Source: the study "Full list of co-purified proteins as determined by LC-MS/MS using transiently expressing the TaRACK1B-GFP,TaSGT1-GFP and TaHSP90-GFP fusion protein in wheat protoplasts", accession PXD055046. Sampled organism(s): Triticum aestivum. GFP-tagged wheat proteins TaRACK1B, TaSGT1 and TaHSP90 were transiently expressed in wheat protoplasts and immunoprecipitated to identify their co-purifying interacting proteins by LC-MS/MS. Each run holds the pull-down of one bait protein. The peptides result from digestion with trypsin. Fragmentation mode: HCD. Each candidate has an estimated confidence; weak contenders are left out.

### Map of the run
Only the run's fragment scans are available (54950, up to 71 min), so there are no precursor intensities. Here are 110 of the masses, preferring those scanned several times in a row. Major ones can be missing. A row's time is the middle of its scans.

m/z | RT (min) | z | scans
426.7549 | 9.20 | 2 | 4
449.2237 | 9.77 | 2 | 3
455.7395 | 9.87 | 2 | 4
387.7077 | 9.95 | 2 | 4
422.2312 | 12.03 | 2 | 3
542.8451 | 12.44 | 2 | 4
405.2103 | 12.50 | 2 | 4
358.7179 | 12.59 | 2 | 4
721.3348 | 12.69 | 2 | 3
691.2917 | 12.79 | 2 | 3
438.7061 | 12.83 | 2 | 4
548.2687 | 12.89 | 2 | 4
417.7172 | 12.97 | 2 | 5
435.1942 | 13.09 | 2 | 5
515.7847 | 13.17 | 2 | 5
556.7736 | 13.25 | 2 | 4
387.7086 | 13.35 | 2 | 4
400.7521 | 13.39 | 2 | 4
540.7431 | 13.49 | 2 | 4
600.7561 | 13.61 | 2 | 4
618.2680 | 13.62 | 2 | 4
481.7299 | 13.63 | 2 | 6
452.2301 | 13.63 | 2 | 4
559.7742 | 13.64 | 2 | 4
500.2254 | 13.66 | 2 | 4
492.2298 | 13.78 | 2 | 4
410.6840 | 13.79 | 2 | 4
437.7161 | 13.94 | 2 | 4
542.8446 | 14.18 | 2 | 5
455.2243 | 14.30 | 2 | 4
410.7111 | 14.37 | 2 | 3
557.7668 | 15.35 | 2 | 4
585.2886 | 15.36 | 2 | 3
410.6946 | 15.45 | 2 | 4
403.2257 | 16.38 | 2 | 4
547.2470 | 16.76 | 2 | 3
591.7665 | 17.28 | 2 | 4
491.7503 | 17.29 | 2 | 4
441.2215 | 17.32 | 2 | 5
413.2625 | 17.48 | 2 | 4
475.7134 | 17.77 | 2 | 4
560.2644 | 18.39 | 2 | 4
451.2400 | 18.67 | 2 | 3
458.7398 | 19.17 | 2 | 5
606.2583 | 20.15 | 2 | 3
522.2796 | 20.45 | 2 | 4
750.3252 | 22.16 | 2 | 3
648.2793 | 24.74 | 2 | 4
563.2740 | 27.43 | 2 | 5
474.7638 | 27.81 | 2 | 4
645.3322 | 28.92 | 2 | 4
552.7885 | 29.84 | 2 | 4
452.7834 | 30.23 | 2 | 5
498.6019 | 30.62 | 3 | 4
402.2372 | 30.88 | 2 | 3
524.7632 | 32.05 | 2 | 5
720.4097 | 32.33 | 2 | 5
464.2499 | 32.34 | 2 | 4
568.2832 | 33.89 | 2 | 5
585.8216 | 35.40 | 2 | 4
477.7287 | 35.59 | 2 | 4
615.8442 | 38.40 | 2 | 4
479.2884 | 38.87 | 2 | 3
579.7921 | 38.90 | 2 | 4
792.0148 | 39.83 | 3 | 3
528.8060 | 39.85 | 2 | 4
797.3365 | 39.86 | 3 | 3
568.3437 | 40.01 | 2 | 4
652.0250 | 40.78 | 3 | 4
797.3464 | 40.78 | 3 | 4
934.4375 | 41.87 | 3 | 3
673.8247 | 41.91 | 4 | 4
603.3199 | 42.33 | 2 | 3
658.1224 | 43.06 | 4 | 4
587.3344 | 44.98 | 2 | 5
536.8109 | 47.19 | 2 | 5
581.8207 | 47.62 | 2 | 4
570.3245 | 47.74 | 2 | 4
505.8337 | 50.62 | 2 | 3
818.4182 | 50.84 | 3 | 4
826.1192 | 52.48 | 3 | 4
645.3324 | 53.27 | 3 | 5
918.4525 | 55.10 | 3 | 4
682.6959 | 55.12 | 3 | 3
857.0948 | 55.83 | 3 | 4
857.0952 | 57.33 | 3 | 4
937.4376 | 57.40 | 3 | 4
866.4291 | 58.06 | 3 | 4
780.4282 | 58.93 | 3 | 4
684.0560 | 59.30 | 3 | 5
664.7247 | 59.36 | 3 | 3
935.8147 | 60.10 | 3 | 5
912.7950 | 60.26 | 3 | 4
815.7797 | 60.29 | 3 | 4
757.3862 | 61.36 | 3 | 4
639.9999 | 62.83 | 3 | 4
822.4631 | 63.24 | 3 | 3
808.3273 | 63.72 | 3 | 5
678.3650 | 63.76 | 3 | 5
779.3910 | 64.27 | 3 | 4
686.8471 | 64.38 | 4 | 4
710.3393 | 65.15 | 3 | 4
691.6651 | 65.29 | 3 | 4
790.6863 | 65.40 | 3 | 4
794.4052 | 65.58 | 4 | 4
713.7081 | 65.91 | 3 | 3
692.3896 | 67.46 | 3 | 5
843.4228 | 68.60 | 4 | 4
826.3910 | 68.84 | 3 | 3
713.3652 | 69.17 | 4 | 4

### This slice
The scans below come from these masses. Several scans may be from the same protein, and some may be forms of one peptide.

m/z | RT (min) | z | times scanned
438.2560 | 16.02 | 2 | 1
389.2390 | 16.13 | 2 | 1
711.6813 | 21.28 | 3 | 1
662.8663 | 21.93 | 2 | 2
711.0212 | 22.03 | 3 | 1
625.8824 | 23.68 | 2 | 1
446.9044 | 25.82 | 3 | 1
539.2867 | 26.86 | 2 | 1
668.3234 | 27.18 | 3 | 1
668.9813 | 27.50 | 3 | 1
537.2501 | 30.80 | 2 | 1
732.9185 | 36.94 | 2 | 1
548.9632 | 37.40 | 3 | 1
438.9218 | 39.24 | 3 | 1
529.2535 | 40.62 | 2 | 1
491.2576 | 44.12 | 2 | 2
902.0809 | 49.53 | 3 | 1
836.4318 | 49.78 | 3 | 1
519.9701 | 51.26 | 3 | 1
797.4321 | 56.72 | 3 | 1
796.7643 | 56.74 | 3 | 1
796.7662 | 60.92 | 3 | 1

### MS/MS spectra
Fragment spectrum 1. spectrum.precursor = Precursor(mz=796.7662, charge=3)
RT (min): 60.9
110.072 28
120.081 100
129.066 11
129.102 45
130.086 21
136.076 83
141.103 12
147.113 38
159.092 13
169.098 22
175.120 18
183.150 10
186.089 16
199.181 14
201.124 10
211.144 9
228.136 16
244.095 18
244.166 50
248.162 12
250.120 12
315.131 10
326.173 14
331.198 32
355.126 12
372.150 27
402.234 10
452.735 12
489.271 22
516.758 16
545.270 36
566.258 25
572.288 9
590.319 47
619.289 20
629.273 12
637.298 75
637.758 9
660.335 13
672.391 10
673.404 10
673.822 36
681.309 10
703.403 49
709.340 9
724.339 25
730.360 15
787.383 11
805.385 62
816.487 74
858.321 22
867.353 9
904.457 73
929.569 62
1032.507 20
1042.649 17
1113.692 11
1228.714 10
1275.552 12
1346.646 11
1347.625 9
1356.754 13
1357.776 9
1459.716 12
Candidates, best first:
  EADHLAPAVQGADALIILTSASPK	98%
From: a variant or close relative of NAD(P)-binding domain-containing protein (CFC21_074515, A0A9R1KWC7)
Peak labels:
imm. H 110.07
internal GA 129.07
y1-H2O 129.10
y1-NH3 130.09
internal AP-CO 141.10
y1 147.11
internal AP 169.10
internal QG 186.09
internal VQ 228.14
internal GAD 244.10
y2 244.17
internal GADA 315.13
y3 331.20
internal QGAD 372.15
y4 402.23
b9^2+ 452.74
y5 489.27
b10^2+ 516.76
b11^2+ 545.27
b5 566.26
y6 590.32
b6-H2O 619.29
b6 637.30
b14^2+ 673.82
y7 703.40
b15^2+ 730.36
b8-H2O 787.38
b8 805.39
y8 816.49
b9 904.46
y9 929.57
b10 1032.51
y10 1042.65
y11 1113.69
y12 1228.71
b14 1346.65
y14 1356.75
b15 1459.72

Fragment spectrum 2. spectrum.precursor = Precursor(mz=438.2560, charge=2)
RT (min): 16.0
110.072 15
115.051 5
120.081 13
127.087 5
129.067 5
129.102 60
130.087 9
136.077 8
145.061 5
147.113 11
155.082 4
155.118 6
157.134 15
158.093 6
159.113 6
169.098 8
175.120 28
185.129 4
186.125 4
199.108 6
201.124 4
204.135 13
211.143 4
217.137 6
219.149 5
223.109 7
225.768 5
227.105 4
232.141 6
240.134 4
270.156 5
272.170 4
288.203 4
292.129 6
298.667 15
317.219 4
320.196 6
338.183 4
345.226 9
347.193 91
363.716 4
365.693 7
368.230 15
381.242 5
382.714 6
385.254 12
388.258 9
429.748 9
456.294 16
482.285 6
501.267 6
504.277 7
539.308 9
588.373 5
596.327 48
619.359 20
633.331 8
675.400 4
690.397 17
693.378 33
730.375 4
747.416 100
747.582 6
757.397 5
Candidates, best first:
  KGAYAPLR	99%
From: protein disulfide-isomerase (pdil5-1, A0A9R1HIQ3)
Peak labels:
imm. Y 136.08
y1-NH3 158.09
b2-NH3 169.10
y1 175.12
b2 186.13
b3-NH3 240.13
y2 288.20
internal GAY 292.13
y3-NH3 368.23
y3 385.25
parent-NH3^2+ 429.75
y4 456.29
y5 619.36
y6 690.40
y7 747.42
Probable second peptide in the scan: LAPGGHLGR [z=2] - b2 185.13, y2 232.14, y3 345.23, y4 482.29, y5 539.31, y6 596.33, y7 693.38

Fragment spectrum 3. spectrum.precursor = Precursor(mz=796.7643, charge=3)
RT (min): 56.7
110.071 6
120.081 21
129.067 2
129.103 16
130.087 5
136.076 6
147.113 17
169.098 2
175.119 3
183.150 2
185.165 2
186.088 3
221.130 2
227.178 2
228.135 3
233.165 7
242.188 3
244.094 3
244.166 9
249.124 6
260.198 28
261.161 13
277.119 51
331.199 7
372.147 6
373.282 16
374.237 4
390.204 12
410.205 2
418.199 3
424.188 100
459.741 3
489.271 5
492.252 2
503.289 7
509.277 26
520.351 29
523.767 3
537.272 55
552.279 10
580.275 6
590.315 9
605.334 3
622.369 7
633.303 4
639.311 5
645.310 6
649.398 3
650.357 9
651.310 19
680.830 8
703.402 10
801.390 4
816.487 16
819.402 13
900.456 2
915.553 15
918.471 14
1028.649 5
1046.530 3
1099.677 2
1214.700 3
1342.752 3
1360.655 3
Candidates, best first:
  EAEHLAPAVQGADALVILTSASPK	99%
From: NAD(P)-binding domain-containing protein (CFC21_074515, A0A9R1KWC7)
Peak labels:
imm. H 110.07
y1-H2O 129.10
y1-NH3 130.09
y1 147.11
internal GAD 244.09
y2 244.17
y3 331.20
b8^2+ 410.21
b9^2+ 459.74
y5 489.27
b10^2+ 523.77
b11^2+ 552.28
b5 580.28
y6 590.32
b6-H2O 633.30
b13^2+ 645.31
b6 651.31
b14^2+ 680.83
y7 703.40
b8-H2O 801.39
y8 816.49
b8 819.40
b9-H2O 900.46
y9 915.55
b9 918.47
b10 1046.53
y11 1099.68
y12 1214.70
y14 1342.75
b14 1360.66

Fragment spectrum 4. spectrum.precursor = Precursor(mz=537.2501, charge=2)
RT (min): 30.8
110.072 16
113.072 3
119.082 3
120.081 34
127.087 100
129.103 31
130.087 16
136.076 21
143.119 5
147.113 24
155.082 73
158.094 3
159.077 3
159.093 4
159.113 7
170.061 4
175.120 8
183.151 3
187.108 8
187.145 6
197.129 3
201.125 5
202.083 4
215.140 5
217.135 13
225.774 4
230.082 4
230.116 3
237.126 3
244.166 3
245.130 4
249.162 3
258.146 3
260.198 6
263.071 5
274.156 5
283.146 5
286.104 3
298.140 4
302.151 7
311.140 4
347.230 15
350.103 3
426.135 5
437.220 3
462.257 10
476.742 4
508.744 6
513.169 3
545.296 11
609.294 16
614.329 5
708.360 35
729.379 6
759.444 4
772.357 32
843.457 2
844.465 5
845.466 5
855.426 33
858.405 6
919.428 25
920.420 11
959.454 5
Candidates, best first:
  GPFYM(ox)DSLK	99%
From: ATP-dependent Clp protease proteolytic subunit (CFC21_052198, A0A9R1GA31)
Peak labels:
imm. F 120.08
a2 127.09
y1-H2O 129.10
y1-NH3 130.09
imm. Y 136.08
y1 147.11
b2 155.08
internal SL 201.13
internal PF-CO 217.14
internal PF 245.13
y2 260.20
internal M(ox)D 263.07
a3 274.16
internal FY-CO 283.15
b3 302.15
internal FY 311.14
y3 347.23
internal M(ox)DS 350.10
internal YM(ox)D 426.14
y4 462.26
y8-CH4SO^2+ 476.74
y8^2+ 508.74
internal YM(ox)DS 513.17
y5-CH4SO 545.30
y5 609.29
y6-CH4SO 708.36
y6 772.36
y7-CH4SO 855.43
y7 919.43

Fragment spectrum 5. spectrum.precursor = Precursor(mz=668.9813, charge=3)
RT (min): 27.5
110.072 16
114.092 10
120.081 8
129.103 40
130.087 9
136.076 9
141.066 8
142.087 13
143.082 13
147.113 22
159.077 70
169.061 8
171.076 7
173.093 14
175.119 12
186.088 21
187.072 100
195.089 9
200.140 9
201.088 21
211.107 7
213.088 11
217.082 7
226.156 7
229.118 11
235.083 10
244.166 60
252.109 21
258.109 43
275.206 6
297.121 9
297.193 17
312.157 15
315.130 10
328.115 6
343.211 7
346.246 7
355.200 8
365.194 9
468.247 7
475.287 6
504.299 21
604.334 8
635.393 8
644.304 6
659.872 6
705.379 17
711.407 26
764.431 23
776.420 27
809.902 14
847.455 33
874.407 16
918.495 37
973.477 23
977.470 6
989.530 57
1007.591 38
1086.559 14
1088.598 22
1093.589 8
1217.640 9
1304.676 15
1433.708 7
Candidates, best first:
  DAAEGQESEVAAAATEEAKK	99%
From: a variant or close relative of 40S ribosomal protein S8 (CAMPLR22A2D_LOCUS2741, A0A9R1JGM9)
Peak labels:
y1-H2O 129.10
y1-NH3 130.09
internal AA 143.08
y1 147.11
a2 159.08
b2-H2O 169.06
internal AT 173.09
internal GQ 186.09
b2 187.07
internal AK 200.14
internal AE 201.09
internal EV-H2O 211.11
internal ES 217.08
internal EV 229.12
b3 258.11
y2 275.21
internal EGQ-H2O 297.12
internal EGQ 315.13
y3 346.25
y4 475.29
y5 604.33
y6 705.38
y7 776.42
y16^2+ 809.90
y8 847.46
y9 918.50
y10 989.53
y11 1088.60
y12 1217.64
y13 1304.68
y14 1433.71

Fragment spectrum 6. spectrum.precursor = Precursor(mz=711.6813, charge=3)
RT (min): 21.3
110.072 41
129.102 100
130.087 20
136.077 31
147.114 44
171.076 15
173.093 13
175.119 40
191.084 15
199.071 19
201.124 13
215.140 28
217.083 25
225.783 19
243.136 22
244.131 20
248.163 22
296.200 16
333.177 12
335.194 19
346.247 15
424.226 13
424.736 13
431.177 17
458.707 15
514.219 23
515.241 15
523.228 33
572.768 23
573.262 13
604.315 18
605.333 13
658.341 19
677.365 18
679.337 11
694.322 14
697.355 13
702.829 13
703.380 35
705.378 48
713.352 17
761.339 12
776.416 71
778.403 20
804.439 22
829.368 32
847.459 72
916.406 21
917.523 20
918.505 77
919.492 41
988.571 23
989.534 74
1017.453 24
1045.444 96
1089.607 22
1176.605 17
Relative to scan 5, this peptide measures about 128.10 Da heavier. The peaks in common include scan 5's y1, y3, y6, y7, y8, y9 and y10.
Candidates, best first:
  KDAAEGQESEVAAAATEEAKK	99%
From: a variant or close relative of 40S ribosomal protein S8 (CAMPLR22A2D_LOCUS2741, A0A9R1JGM9)
Peak labels:
y1-H2O 129.10
y1-NH3 130.09
y1 147.11
internal AT 173.09
internal ES-H2O 199.07
internal ES 217.08
b2 244.13
y3 346.25
y8^2+ 424.23
internal ATEE 431.18
b9^2+ 458.71
b10-H2O^2+ 514.22
b5 515.24
b10^2+ 523.23
b11^2+ 572.77
y6 705.38
y7 776.42
b8 829.37
y8 847.46
b9 916.41
y9 918.51
y10 989.53
a10 1017.45
b10 1045.44

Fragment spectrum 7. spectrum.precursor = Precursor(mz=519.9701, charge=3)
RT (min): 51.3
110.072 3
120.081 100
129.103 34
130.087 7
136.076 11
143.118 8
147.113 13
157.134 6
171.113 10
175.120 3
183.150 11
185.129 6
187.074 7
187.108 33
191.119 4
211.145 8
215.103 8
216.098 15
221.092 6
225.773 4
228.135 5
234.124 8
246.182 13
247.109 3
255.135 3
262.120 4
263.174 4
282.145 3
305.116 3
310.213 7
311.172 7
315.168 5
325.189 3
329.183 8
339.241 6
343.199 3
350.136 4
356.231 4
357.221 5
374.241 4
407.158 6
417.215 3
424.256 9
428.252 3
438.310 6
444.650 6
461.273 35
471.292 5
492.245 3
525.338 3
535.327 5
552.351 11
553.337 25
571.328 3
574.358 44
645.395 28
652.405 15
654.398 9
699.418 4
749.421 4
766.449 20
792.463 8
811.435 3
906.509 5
Candidates, best first:
  DVKPIVNFALSQVK	99%
From: protein disulfide-isomerase (pdil5-1, A0A9R1HIQ3)
Peak labels:
imm. F 120.08
y1-H2O 129.10
y1-NH3 130.09
y1 147.11
internal AL-CO 157.13
internal PI-CO 183.15
internal AL 185.13
a2 187.11
internal PI 211.15
b2 215.10
internal SQ 216.10
internal QV 228.14
internal NF-CO 234.12
y2 246.18
internal NF 262.12
internal PIV 310.21
internal LSQ-H2O 311.17
internal SQV 315.17
b3-H2O 325.19
internal LSQ 329.18
internal KPI 339.24
b3 343.20
y3-H2O 356.23
y3 374.24
internal PIVN 424.26
internal LSQV 428.25
internal VKPI 438.31
y4 461.27
a5 525.34
b5-H2O 535.33
b5 553.34
internal PIVNF 571.33
y5 574.36
y6 645.40
b6 652.41
b7-NH3 749.42
b7 766.45
y7 792.46
y8 906.51

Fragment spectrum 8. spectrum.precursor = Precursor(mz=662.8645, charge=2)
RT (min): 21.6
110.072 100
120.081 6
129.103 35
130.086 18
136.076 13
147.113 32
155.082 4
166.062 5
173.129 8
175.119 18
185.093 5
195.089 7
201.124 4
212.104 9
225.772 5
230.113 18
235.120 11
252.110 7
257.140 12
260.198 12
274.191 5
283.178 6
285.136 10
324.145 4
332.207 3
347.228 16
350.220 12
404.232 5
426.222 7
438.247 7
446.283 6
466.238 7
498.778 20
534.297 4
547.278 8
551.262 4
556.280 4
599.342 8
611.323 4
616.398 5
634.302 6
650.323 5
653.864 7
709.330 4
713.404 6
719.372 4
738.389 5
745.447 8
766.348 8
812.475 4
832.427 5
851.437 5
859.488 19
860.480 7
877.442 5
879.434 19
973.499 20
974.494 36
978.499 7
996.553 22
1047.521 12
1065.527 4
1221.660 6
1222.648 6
Candidates, best first:
  AGTVHNEGLVSIK	99%
From: Tyrosine-protein phosphatase domain-containing protein (LOC123149230, A0A3B5Z5U9)
Peak labels:
imm. H 110.07
y1-H2O 129.10
y1-NH3 130.09
y1 147.11
internal TV-CO 173.13
internal TV 201.12
b3-H2O 212.10
b3 230.11
internal HN 252.11
y2 260.20
y3 347.23
a5 438.25
b5 466.24
y9^2+ 498.78
y6 616.40
parent-H2O^2+ 653.86
b7 709.33
y7 745.45
b8 766.35
a9 851.44
y8 859.49
b9 879.43
b10 978.50
y9 996.55
b11-H2O 1047.52
b11 1065.53

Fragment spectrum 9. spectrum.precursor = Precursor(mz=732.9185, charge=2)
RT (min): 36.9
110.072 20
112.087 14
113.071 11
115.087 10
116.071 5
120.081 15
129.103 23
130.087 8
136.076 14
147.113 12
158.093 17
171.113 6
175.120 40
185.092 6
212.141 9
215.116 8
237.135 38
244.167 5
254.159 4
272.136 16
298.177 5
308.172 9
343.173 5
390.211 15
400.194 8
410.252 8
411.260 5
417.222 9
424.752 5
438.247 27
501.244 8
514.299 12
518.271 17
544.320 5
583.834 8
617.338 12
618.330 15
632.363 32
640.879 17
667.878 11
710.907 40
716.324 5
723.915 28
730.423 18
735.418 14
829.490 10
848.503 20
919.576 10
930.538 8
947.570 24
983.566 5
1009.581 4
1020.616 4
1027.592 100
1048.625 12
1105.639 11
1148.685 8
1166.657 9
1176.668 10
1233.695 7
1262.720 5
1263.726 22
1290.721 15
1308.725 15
Candidates, best first:
  (ac)-AAPRPTVLVTGAGGR	99%
From: NAD(P)-binding domain-containing protein (CFC21_074515, A0A9R1KWC7)
Peak labels:
imm. R-NH3 112.09
y1-NH3 158.09
y1 175.12
b2 185.09
y2-NH3 215.12
y3-NH3 272.14
internal PTV 298.18
y4-NH3 343.17
y5-NH3 400.19
a4 410.25
internal PTVL 411.26
y5 417.22
b8^2+ 424.75
b4 438.25
y6-NH3 501.24
y11^2+ 514.30
y6 518.27
b11-H2O^2+ 544.32
y12-NH3^2+ 583.83
y7 617.34
y13-NH3^2+ 632.36
y13^2+ 640.88
y14-NH3^2+ 667.88
parent-H2O^2+ 723.92
y8 730.42
b7 735.42
y9 829.49
b8 848.50
a9 919.58
y10 930.54
b9 947.57
y11-H2O 1009.58
a10 1020.62
y11 1027.59
b10 1048.63
b11 1105.64
a12 1148.69
y12-NH3 1166.66
b12 1176.67
b13 1233.70
a14 1262.72
y13-NH3 1263.73
b14 1290.72

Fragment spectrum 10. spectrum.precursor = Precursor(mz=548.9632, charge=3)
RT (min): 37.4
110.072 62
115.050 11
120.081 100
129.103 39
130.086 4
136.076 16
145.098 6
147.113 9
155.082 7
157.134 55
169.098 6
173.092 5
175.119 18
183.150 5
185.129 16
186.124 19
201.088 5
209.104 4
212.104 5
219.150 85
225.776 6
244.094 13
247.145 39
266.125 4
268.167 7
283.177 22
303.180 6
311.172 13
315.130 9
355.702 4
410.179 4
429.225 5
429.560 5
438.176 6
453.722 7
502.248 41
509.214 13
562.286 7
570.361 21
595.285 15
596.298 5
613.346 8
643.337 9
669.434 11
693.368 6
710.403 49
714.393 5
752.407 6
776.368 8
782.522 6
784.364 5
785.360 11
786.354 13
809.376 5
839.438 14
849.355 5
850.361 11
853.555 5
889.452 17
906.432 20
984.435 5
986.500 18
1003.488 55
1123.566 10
Candidates, best first:
  VFLPGKPPVDYEGAR	99%
From: protein disulfide-isomerase (pdil5-1, A0A9R1HIQ3)
Peak labels:
imm. F 120.08
imm. Y 136.08
internal PG 155.08
y1 175.12
internal GK 186.12
a2 219.15
b2 247.15
internal LPG 268.17
internal PGK 283.18
y3 303.18
y12^3+ 429.23
y12^3+ isotope 429.56
y8^2+ 453.72
y9^2+ 502.25
y5 595.29
y12^2+ 643.34
y7 809.38
y8 906.43
y9 1003.49

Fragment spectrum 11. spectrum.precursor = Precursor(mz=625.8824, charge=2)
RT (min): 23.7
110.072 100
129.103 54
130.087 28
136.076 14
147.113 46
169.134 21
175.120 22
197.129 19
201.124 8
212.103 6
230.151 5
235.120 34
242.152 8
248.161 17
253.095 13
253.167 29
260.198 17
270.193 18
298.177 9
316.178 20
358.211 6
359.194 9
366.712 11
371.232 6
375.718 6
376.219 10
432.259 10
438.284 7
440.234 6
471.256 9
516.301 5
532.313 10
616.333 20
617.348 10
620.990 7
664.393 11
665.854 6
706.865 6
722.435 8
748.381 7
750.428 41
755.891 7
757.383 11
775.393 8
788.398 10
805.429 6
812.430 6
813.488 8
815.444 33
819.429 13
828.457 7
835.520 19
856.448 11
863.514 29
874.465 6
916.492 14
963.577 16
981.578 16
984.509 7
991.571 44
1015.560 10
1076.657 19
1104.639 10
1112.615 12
Candidates, best first:
  IRPAPSQLQIK	99%
From: Tyrosine-protein phosphatase domain-containing protein (LOC123149230, A0A3B5Z5U9)
Peak labels:
y1-H2O 129.10
y1-NH3 130.09
y1 147.11
b2-NH3 253.17
y2 260.20
b2 270.19
b7-H2O^2+ 366.71
y3-NH3 371.23
b7^2+ 375.72
b8^2+ 432.26
b4 438.28
a7 722.44
b7 750.43
y7 813.49
a8 835.52
b8 863.51
a9 963.58
y9 981.58
b9 991.57

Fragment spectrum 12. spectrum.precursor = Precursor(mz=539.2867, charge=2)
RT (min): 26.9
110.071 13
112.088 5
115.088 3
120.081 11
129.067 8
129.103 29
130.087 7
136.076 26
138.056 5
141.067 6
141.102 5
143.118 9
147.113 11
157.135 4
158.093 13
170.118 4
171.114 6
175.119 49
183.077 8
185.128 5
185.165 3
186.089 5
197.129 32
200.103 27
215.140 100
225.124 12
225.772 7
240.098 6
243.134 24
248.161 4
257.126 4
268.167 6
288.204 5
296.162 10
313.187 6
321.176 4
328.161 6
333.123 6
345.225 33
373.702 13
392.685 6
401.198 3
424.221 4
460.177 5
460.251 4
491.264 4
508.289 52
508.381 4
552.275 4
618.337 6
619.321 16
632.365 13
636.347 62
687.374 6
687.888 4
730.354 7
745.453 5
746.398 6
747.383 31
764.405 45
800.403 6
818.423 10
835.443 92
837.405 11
Candidates, best first:
  ELAQQYGIR	99%
From: protein disulfide-isomerase (pdil5-1, A0A9R1HIQ3)
Peak labels:
imm. R-NH3 112.09
imm. Y 136.08
internal GI-CO 143.12
internal LA-CO 157.14
y1-NH3 158.09
internal GI 171.11
y1 175.12
internal LA 185.13
internal AQ 200.10
a2 215.14
b2-H2O 225.12
b2 243.13
internal QQ 257.13
y2 288.20
b3-H2O 296.16
internal LAQ 313.19
internal AQQ 328.16
y3 345.23
b4-H2O 424.22
y4-NH3 491.26
y4 508.29
b5-H2O 552.28
y5-NH3 619.32
y5 636.35
y6-NH3 747.38
y6 764.41
y7-NH3 818.42
y7 835.44

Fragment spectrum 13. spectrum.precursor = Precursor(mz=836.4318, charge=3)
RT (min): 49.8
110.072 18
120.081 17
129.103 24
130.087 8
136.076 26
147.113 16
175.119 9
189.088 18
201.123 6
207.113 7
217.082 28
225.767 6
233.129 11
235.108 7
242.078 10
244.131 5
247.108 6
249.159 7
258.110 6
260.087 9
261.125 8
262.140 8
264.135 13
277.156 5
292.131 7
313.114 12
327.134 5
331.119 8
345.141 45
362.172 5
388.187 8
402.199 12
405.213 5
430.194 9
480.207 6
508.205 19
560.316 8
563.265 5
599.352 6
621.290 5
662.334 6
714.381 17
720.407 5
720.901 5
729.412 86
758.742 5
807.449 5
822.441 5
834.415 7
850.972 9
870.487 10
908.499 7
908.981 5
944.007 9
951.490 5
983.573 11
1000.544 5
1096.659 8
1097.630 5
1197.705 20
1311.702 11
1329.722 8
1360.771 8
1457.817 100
Candidates, best first:
  SEQYLADSGVPYTIIRPGGLQDK	99%
From: NAD(P)-binding domain-containing protein (CFC21_074515, A0A9R1KWC7)
Peak labels:
y1-H2O 129.10
y1-NH3 130.09
imm. Y 136.08
y1 147.11
a2 189.09
b2 217.08
internal PY-CO 233.13
internal DSG-H2O 242.08
y2-H2O 244.13
internal YL-CO 249.16
internal EQ 258.11
internal DSG 260.09
internal PY 261.13
y2 262.14
internal QY-CO 264.14
internal YL 277.16
internal QY 292.13
b3-H2O 327.13
b3 345.14
internal PYT 362.17
internal QYL 405.21
a4 480.21
b4 508.21
y11^2+ 599.35
b5 621.29
y7 714.38
y13-H2O^2+ 720.41
y13-NH3^2+ 720.90
y13^2+ 729.41
y15^2+ 807.45
y16^2+ 850.97
y8 870.49
y18^2+ 944.01
y9 983.57
y19^2+ 1000.54
y10 1096.66
y11 1197.71
y12 1360.77
y13 1457.82

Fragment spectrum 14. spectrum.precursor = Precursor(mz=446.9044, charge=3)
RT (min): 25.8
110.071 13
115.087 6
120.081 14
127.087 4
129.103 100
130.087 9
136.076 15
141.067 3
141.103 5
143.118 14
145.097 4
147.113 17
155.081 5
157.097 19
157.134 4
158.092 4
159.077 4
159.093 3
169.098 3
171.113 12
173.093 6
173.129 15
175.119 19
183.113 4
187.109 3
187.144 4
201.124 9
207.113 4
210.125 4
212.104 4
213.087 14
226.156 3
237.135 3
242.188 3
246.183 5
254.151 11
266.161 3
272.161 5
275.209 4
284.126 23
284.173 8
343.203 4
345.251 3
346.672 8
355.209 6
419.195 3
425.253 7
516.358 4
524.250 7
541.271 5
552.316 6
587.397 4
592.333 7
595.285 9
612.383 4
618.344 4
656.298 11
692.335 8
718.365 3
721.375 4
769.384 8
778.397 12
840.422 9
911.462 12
Candidates, best first:
  GVATVAALDADAHK	99%
From: protein disulfide-isomerase (pdil5-1, A0A9R1HIQ3)
Peak labels:
imm. H 110.07
a2 129.10
y1-NH3 130.09
internal VA-CO 143.12
internal AT-CO 145.10
y1 147.11
internal AT-H2O 155.08
b2 157.10
internal VA 171.11
internal AT 173.09
internal TV-CO 173.13
internal TV-H2O 183.11
internal TV 201.12
b3-H2O 210.13
internal VAT-H2O 254.15
y2-H2O 266.16
internal VAT 272.16
y2 284.17
y3 355.21
y5-NH3 524.25
y5 541.27
b7-H2O 552.32
y6 656.30
y7 769.38
y8 840.42
y9 911.46

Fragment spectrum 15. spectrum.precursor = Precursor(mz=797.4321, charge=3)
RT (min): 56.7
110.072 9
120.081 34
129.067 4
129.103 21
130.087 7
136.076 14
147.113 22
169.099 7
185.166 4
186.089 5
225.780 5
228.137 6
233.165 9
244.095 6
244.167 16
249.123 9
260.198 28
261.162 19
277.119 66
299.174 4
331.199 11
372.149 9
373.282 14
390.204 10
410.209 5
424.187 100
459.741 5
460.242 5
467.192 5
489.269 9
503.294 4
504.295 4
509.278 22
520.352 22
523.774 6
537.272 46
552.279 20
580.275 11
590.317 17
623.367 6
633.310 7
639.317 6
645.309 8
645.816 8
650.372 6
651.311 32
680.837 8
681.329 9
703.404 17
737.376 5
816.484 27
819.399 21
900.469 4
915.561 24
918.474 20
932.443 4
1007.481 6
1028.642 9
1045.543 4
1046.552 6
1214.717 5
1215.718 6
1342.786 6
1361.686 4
Candidates, best first:
  EAEHLAPAVQGADALVILTSASPK selected as M+2	99%
From: NAD(P)-binding domain-containing protein (CFC21_074515, A0A9R1KWC7)
Peak labels:
imm. H 110.07
y1-H2O 129.10
y1-NH3 130.09
y1 147.11
internal GAD 244.10
y2 244.17
internal AVQ 299.17
y3 331.20
b8^2+ 410.21
b9^2+ 459.74
b9^2+ isotope 460.24
b4 467.19
y5 489.27
b10^2+ 523.77
b11^2+ 552.28
b5 580.28
y6 590.32
b6-H2O 633.31
b13^2+ 645.31
b13^2+ isotope 645.82
b6 651.31
b14^2+ 680.84
y7 703.40
b15^2+ 737.38
y8 816.48
b8 819.40
b9-H2O 900.47
y9 915.56
b9 918.47
y10 1028.64
y12 1214.72
y12 isotope 1215.72
y14 1342.79

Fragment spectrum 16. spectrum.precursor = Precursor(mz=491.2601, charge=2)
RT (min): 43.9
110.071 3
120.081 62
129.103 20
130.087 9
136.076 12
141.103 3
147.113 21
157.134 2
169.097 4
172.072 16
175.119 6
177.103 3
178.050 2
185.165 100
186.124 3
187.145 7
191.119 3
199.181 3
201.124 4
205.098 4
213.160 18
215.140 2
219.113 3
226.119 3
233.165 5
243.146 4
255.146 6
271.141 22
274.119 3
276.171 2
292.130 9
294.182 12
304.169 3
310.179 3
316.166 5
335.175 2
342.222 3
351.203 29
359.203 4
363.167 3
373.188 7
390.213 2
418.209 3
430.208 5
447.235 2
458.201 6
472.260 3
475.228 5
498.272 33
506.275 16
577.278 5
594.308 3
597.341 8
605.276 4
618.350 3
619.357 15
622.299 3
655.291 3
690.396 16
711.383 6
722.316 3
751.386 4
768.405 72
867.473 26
Candidates, best first:
  SGFAIFSPR	99%
From: Tyrosine-protein phosphatase domain-containing protein (LOC123149230, A0A3B5Z5U9)
Peak labels:
imm. F 120.08
y1 175.12
y2-NH3 255.15
b3-H2O 274.12
b3 292.13
y5^2+ 310.18
a4 335.18
y3 359.20
b4 363.17
y4 506.28
y5 619.36
y6 690.40

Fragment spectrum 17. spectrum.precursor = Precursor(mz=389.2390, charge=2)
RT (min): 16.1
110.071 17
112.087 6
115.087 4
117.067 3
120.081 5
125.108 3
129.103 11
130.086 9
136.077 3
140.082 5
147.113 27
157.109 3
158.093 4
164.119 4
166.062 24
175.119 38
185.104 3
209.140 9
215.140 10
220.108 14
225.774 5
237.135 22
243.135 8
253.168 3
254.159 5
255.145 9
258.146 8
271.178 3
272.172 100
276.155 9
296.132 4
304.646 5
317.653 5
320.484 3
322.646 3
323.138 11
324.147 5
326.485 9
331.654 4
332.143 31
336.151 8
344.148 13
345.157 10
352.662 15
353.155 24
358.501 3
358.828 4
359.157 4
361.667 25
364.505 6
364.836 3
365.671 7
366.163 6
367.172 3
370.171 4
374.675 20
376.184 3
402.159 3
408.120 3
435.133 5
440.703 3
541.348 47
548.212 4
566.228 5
Candidates, best first: no reliable match

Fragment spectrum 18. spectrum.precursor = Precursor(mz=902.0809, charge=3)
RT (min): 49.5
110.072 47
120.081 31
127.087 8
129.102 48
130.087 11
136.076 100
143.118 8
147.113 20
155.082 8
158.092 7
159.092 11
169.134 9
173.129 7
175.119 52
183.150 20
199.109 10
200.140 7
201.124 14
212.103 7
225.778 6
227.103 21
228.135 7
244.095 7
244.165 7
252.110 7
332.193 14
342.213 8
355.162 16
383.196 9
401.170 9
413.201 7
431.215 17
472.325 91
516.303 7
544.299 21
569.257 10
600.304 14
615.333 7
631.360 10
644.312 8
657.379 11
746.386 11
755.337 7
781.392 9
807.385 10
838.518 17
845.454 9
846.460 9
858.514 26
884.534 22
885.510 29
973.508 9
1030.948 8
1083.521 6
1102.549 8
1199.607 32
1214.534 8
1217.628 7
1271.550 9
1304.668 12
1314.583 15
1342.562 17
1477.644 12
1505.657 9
Candidates, best first:
  GGRPEFYYEDGAYPEQVDWIGQK	99%
From: NAD(P)-binding domain-containing protein (CFC21_074515, A0A9R1KWC7)
Peak labels:
imm. F 120.08
y1-H2O 129.10
y1-NH3 130.09
imm. Y 136.08
y1 147.11
imm. W 159.09
internal DGA 244.10
y3 332.19
internal PEQ 355.16
internal PEQVD 569.26
y10^2+ 600.30
y5 631.36
b6 644.31
y6 746.39
internal PEQVDW 755.34
b7 807.39
y7 845.45
y7 isotope 846.46
y8 973.51
y17^2+ 1030.95
y9 1102.55
y10 1199.61
b10 1214.53
b11 1271.55
a12 1314.58
b12 1342.56
a13 1477.64
b13 1505.66

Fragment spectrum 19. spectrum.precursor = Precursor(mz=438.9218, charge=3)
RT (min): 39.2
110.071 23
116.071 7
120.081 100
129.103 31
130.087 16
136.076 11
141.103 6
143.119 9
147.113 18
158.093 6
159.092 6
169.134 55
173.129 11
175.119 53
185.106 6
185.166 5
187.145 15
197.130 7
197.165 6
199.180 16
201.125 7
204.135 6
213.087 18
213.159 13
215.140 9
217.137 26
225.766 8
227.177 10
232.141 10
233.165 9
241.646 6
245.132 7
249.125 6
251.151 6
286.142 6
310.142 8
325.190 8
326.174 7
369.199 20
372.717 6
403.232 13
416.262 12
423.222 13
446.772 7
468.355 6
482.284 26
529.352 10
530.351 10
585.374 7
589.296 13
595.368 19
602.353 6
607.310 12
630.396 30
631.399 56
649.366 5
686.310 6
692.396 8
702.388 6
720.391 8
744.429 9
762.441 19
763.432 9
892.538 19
Candidates, best first:
  PPDLPSLLLHGR	99%
From: ATP-dependent Clp protease proteolytic subunit (CFC21_052198, A0A9R1GA31)
Peak labels:
imm. H 110.07
y1-NH3 158.09
y1 175.12
y3^2+ 185.11
y2 232.14
y4^2+ 241.65
b3 310.14
internal PDL 326.17
y3 369.20
b4 423.22
y8^2+ 446.77
y4 482.28
b6-H2O 589.30
y5 595.37
b6 607.31
a7 692.40
b7-H2O 702.39
b7 720.39
y8 892.54

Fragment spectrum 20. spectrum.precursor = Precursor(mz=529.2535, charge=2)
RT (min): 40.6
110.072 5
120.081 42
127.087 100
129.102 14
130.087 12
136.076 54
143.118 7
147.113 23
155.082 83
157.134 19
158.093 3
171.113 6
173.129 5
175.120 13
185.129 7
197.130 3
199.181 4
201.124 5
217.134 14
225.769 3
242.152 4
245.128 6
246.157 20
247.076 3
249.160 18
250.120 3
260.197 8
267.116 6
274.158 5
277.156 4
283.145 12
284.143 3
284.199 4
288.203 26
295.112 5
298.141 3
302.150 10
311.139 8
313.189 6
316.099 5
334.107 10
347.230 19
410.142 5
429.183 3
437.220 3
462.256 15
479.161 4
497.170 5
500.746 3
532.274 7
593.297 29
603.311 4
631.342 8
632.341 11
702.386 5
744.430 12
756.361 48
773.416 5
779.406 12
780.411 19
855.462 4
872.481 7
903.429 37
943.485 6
Compared with scan 4, this peptide measures about 15.99 Da lighter. The peaks in common include scan 4's b2, b3, y1, y2, y3 and y4. Moved by the same mass, divided by the ion's charge: that scan's y5 to 593.30, y6 to 756.36, y7 to 903.43, y8^2+ to 500.75.
Candidates, best first:
  GPFYMDSLK	99%
From: ATP-dependent Clp protease proteolytic subunit (CFC21_052198, A0A9R1GA31)
Peak labels:
imm. F 120.08
a2 127.09
y1-H2O 129.10
y1-NH3 130.09
imm. Y 136.08
y1 147.11
b2 155.08
internal SL-CO 173.13
internal SL 201.12
internal PF-CO 217.13
internal PF 245.13
internal MD 247.08
y2 260.20
internal YM-CO 267.12
a3 274.16
internal FY-CO 283.15
b3-H2O 284.14
internal YM 295.11
b3 302.15
internal FY 311.14
internal MDS-H2O 316.10
internal MDS 334.11
y3 347.23
internal YMD 410.14
y4 462.26
internal YMDS 497.17
y8^2+ 500.75
y5 593.30
y6 756.36
y7 903.43
Probable second peptide in the scan: AVLAVADLER [z=2] - b2 171.11, y1 175.12, b3 284.20, y4 532.27, y5 603.31, y7 773.42

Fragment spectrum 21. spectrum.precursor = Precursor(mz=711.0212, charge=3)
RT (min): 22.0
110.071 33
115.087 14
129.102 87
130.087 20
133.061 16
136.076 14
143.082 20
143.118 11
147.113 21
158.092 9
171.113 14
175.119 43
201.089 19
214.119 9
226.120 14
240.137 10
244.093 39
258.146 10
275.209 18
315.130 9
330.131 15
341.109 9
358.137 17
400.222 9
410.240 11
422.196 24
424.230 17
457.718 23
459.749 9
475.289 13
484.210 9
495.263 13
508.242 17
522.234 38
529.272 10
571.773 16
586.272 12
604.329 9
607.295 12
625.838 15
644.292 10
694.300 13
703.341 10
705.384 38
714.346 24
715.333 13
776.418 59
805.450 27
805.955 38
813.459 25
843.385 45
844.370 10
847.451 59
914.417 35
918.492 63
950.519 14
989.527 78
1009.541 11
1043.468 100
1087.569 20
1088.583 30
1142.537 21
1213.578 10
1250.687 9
Candidates, best first:
  KEAAEGQEAEVAAAATEEAKK	99%
From: 40S ribosomal protein S8 (CAMPLR22A2D_LOCUS2741, A0A9R1JGM9)
Peak labels:
internal AA-CO 115.09
y1-H2O 129.10
y1-NH3 130.09
internal AA 143.08
internal VA-CO 143.12
y1 147.11
internal VA 171.11
internal EA 201.09
internal AAA 214.12
b2-H2O 240.14
b2 258.15
y2 275.21
internal EGQ 315.13
internal EAE 330.13
b4 400.22
b8^2+ 422.20
y8^2+ 424.23
b9^2+ 457.72
y9^2+ 459.75
y4 475.29
y10^2+ 495.26
b10^2+ 522.23
b11^2+ 571.77
y5 604.33
b12^2+ 607.30
y6 705.38
b7 714.35
y7 776.42
b8 843.39
y8 847.45
b9 914.42
y9 918.49
y10 989.53
b10 1043.47
y11 1088.58
b11 1142.54
b12 1213.58

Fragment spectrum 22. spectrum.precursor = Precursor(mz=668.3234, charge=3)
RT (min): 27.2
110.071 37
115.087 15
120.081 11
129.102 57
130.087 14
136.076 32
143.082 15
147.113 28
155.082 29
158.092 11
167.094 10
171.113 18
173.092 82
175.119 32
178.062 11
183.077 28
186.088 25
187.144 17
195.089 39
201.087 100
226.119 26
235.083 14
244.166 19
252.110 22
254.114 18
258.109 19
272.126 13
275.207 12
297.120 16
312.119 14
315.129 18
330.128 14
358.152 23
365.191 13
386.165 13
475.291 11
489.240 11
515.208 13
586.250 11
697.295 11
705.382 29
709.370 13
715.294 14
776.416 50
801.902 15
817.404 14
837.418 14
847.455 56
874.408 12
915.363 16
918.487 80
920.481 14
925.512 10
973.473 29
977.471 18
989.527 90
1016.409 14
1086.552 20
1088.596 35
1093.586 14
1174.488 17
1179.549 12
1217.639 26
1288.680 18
Relative to scan 21, this peptide measures about 128.09 Da lighter. Recurring here: scan 21's y2, y4, y6, y7, y8, y9, y10 and y11. Moved by the same mass: that scan's b4 to 272.13 (b3 here), b7 to 586.25 (b6 here), b8 to 715.29 (b7 here), b10 to 915.36 (b9 here).
Candidates, best first:
  EAAEGQEAEVAAAATEEAKK	99%
From: 40S ribosomal protein S8 (CAMPLR22A2D_LOCUS2741, A0A9R1JGM9)
Peak labels:
internal AA-CO 115.09
y1-H2O 129.10
y1-NH3 130.09
internal AA 143.08
y1 147.11
internal GQ-CO 158.09
internal VA 171.11
a2 173.09
b2-H2O 183.08
internal GQ 186.09
b2 201.09
b3-H2O 254.11
internal QE 258.11
b3 272.13
y2 275.21
internal EGQ-H2O 297.12
internal EAE-H2O 312.12
internal EGQ 315.13
internal EAE 330.13
internal AEGQ 386.17
y4 475.29
b6 586.25
y6 705.38
y14^2+ 709.37
b7 715.29
y7 776.42
y16^2+ 801.90
y8 847.46
b9 915.36
y9 918.49
y10 989.53
y11 1088.60
y12 1217.64
y13 1288.68

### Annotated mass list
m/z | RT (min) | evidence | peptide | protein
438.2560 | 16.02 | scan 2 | KGAYAPLR | pdil5-1
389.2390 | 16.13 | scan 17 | not assigned | -
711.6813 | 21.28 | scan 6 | KDAAEGQESEVAAAATEEAKK | a variant or close relative of 40S ribosomal protein S8 (A0A9R1JGM9)
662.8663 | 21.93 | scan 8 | AGTVHNEGLVSIK | Tyrosine-protein phosphatase domain-containing protein (A0A3B5Z5U9)
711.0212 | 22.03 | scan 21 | KEAAEGQEAEVAAAATEEAKK | 40S ribosomal protein S8 (A0A9R1JGM9)
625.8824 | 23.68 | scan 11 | IRPAPSQLQIK | Tyrosine-protein phosphatase domain-containing protein (A0A3B5Z5U9)
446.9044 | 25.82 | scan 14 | GVATVAALDADAHK | pdil5-1
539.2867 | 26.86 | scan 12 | ELAQQYGIR | pdil5-1
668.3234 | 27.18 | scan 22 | EAAEGQEAEVAAAATEEAKK | 40S ribosomal protein S8 (A0A9R1JGM9)
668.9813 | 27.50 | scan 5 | DAAEGQESEVAAAATEEAKK | a variant or close relative of 40S ribosomal protein S8 (A0A9R1JGM9)
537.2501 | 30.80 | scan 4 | GPFYM(ox)DSLK | ATP-dependent Clp protease proteolytic subunit (A0A9R1GA31)
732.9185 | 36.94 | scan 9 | (ac)-AAPRPTVLVTGAGGR | NAD(P)-binding domain-containing protein (A0A9R1KWC7)
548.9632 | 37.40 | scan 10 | VFLPGKPPVDYEGAR | pdil5-1
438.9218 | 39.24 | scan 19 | PPDLPSLLLHGR | ATP-dependent Clp protease proteolytic subunit (A0A9R1GA31)
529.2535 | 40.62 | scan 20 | GPFYMDSLK | ATP-dependent Clp protease proteolytic subunit (A0A9R1GA31)
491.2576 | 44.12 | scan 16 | SGFAIFSPR | Tyrosine-protein phosphatase domain-containing protein (A0A3B5Z5U9)
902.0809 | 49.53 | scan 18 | GGRPEFYYEDGAYPEQVDWIGQK | NAD(P)-binding domain-containing protein (A0A9R1KWC7)
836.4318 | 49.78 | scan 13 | SEQYLADSGVPYTIIRPGGLQDK | NAD(P)-binding domain-containing protein (A0A9R1KWC7)
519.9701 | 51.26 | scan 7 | DVKPIVNFALSQVK | pdil5-1
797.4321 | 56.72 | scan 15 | EAEHLAPAVQGADALVILTSASPK selected as M+2 | NAD(P)-binding domain-containing protein (A0A9R1KWC7)
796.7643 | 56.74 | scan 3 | EAEHLAPAVQGADALVILTSASPK | NAD(P)-binding domain-containing protein (A0A9R1KWC7)
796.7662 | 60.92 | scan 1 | EADHLAPAVQGADALIILTSASPK | a variant or close relative of NAD(P)-binding domain-containing protein (A0A9R1KWC7)

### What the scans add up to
- Scans 1, 3, 9, 13, 15 and 18: 5 peptides of NAD(P)-binding domain-containing protein (CFC21_074515, A0A9R1KWC7) or of its close relatives.
- Scans 2, 7, 10, 12 and 14: 5 peptides of protein disulfide-isomerase (pdil5-1, A0A9R1HIQ3). These scans cover residues 76-98, 105-133 and 367-374 of its 440 residues.
- Scans 4, 19 and 20: 2 peptides of ATP-dependent Clp protease proteolytic subunit (CFC21_052198, A0A9R1GA31). These scans cover residues 124-135 and 289-297 of its 337 residues.
- Scans 5, 6, 21 and 22: 4 peptides of 40S ribosomal protein S8 (CAMPLR22A2D_LOCUS2741, A0A9R1JGM9) or of its close relatives.
- Scans 8, 11 and 16: 3 peptides of Tyrosine-protein phosphatase domain-containing protein (LOC123149230, A0A3B5Z5U9). These scans cover residues 126-138, 209-217 and 545-555 of its 595 residues.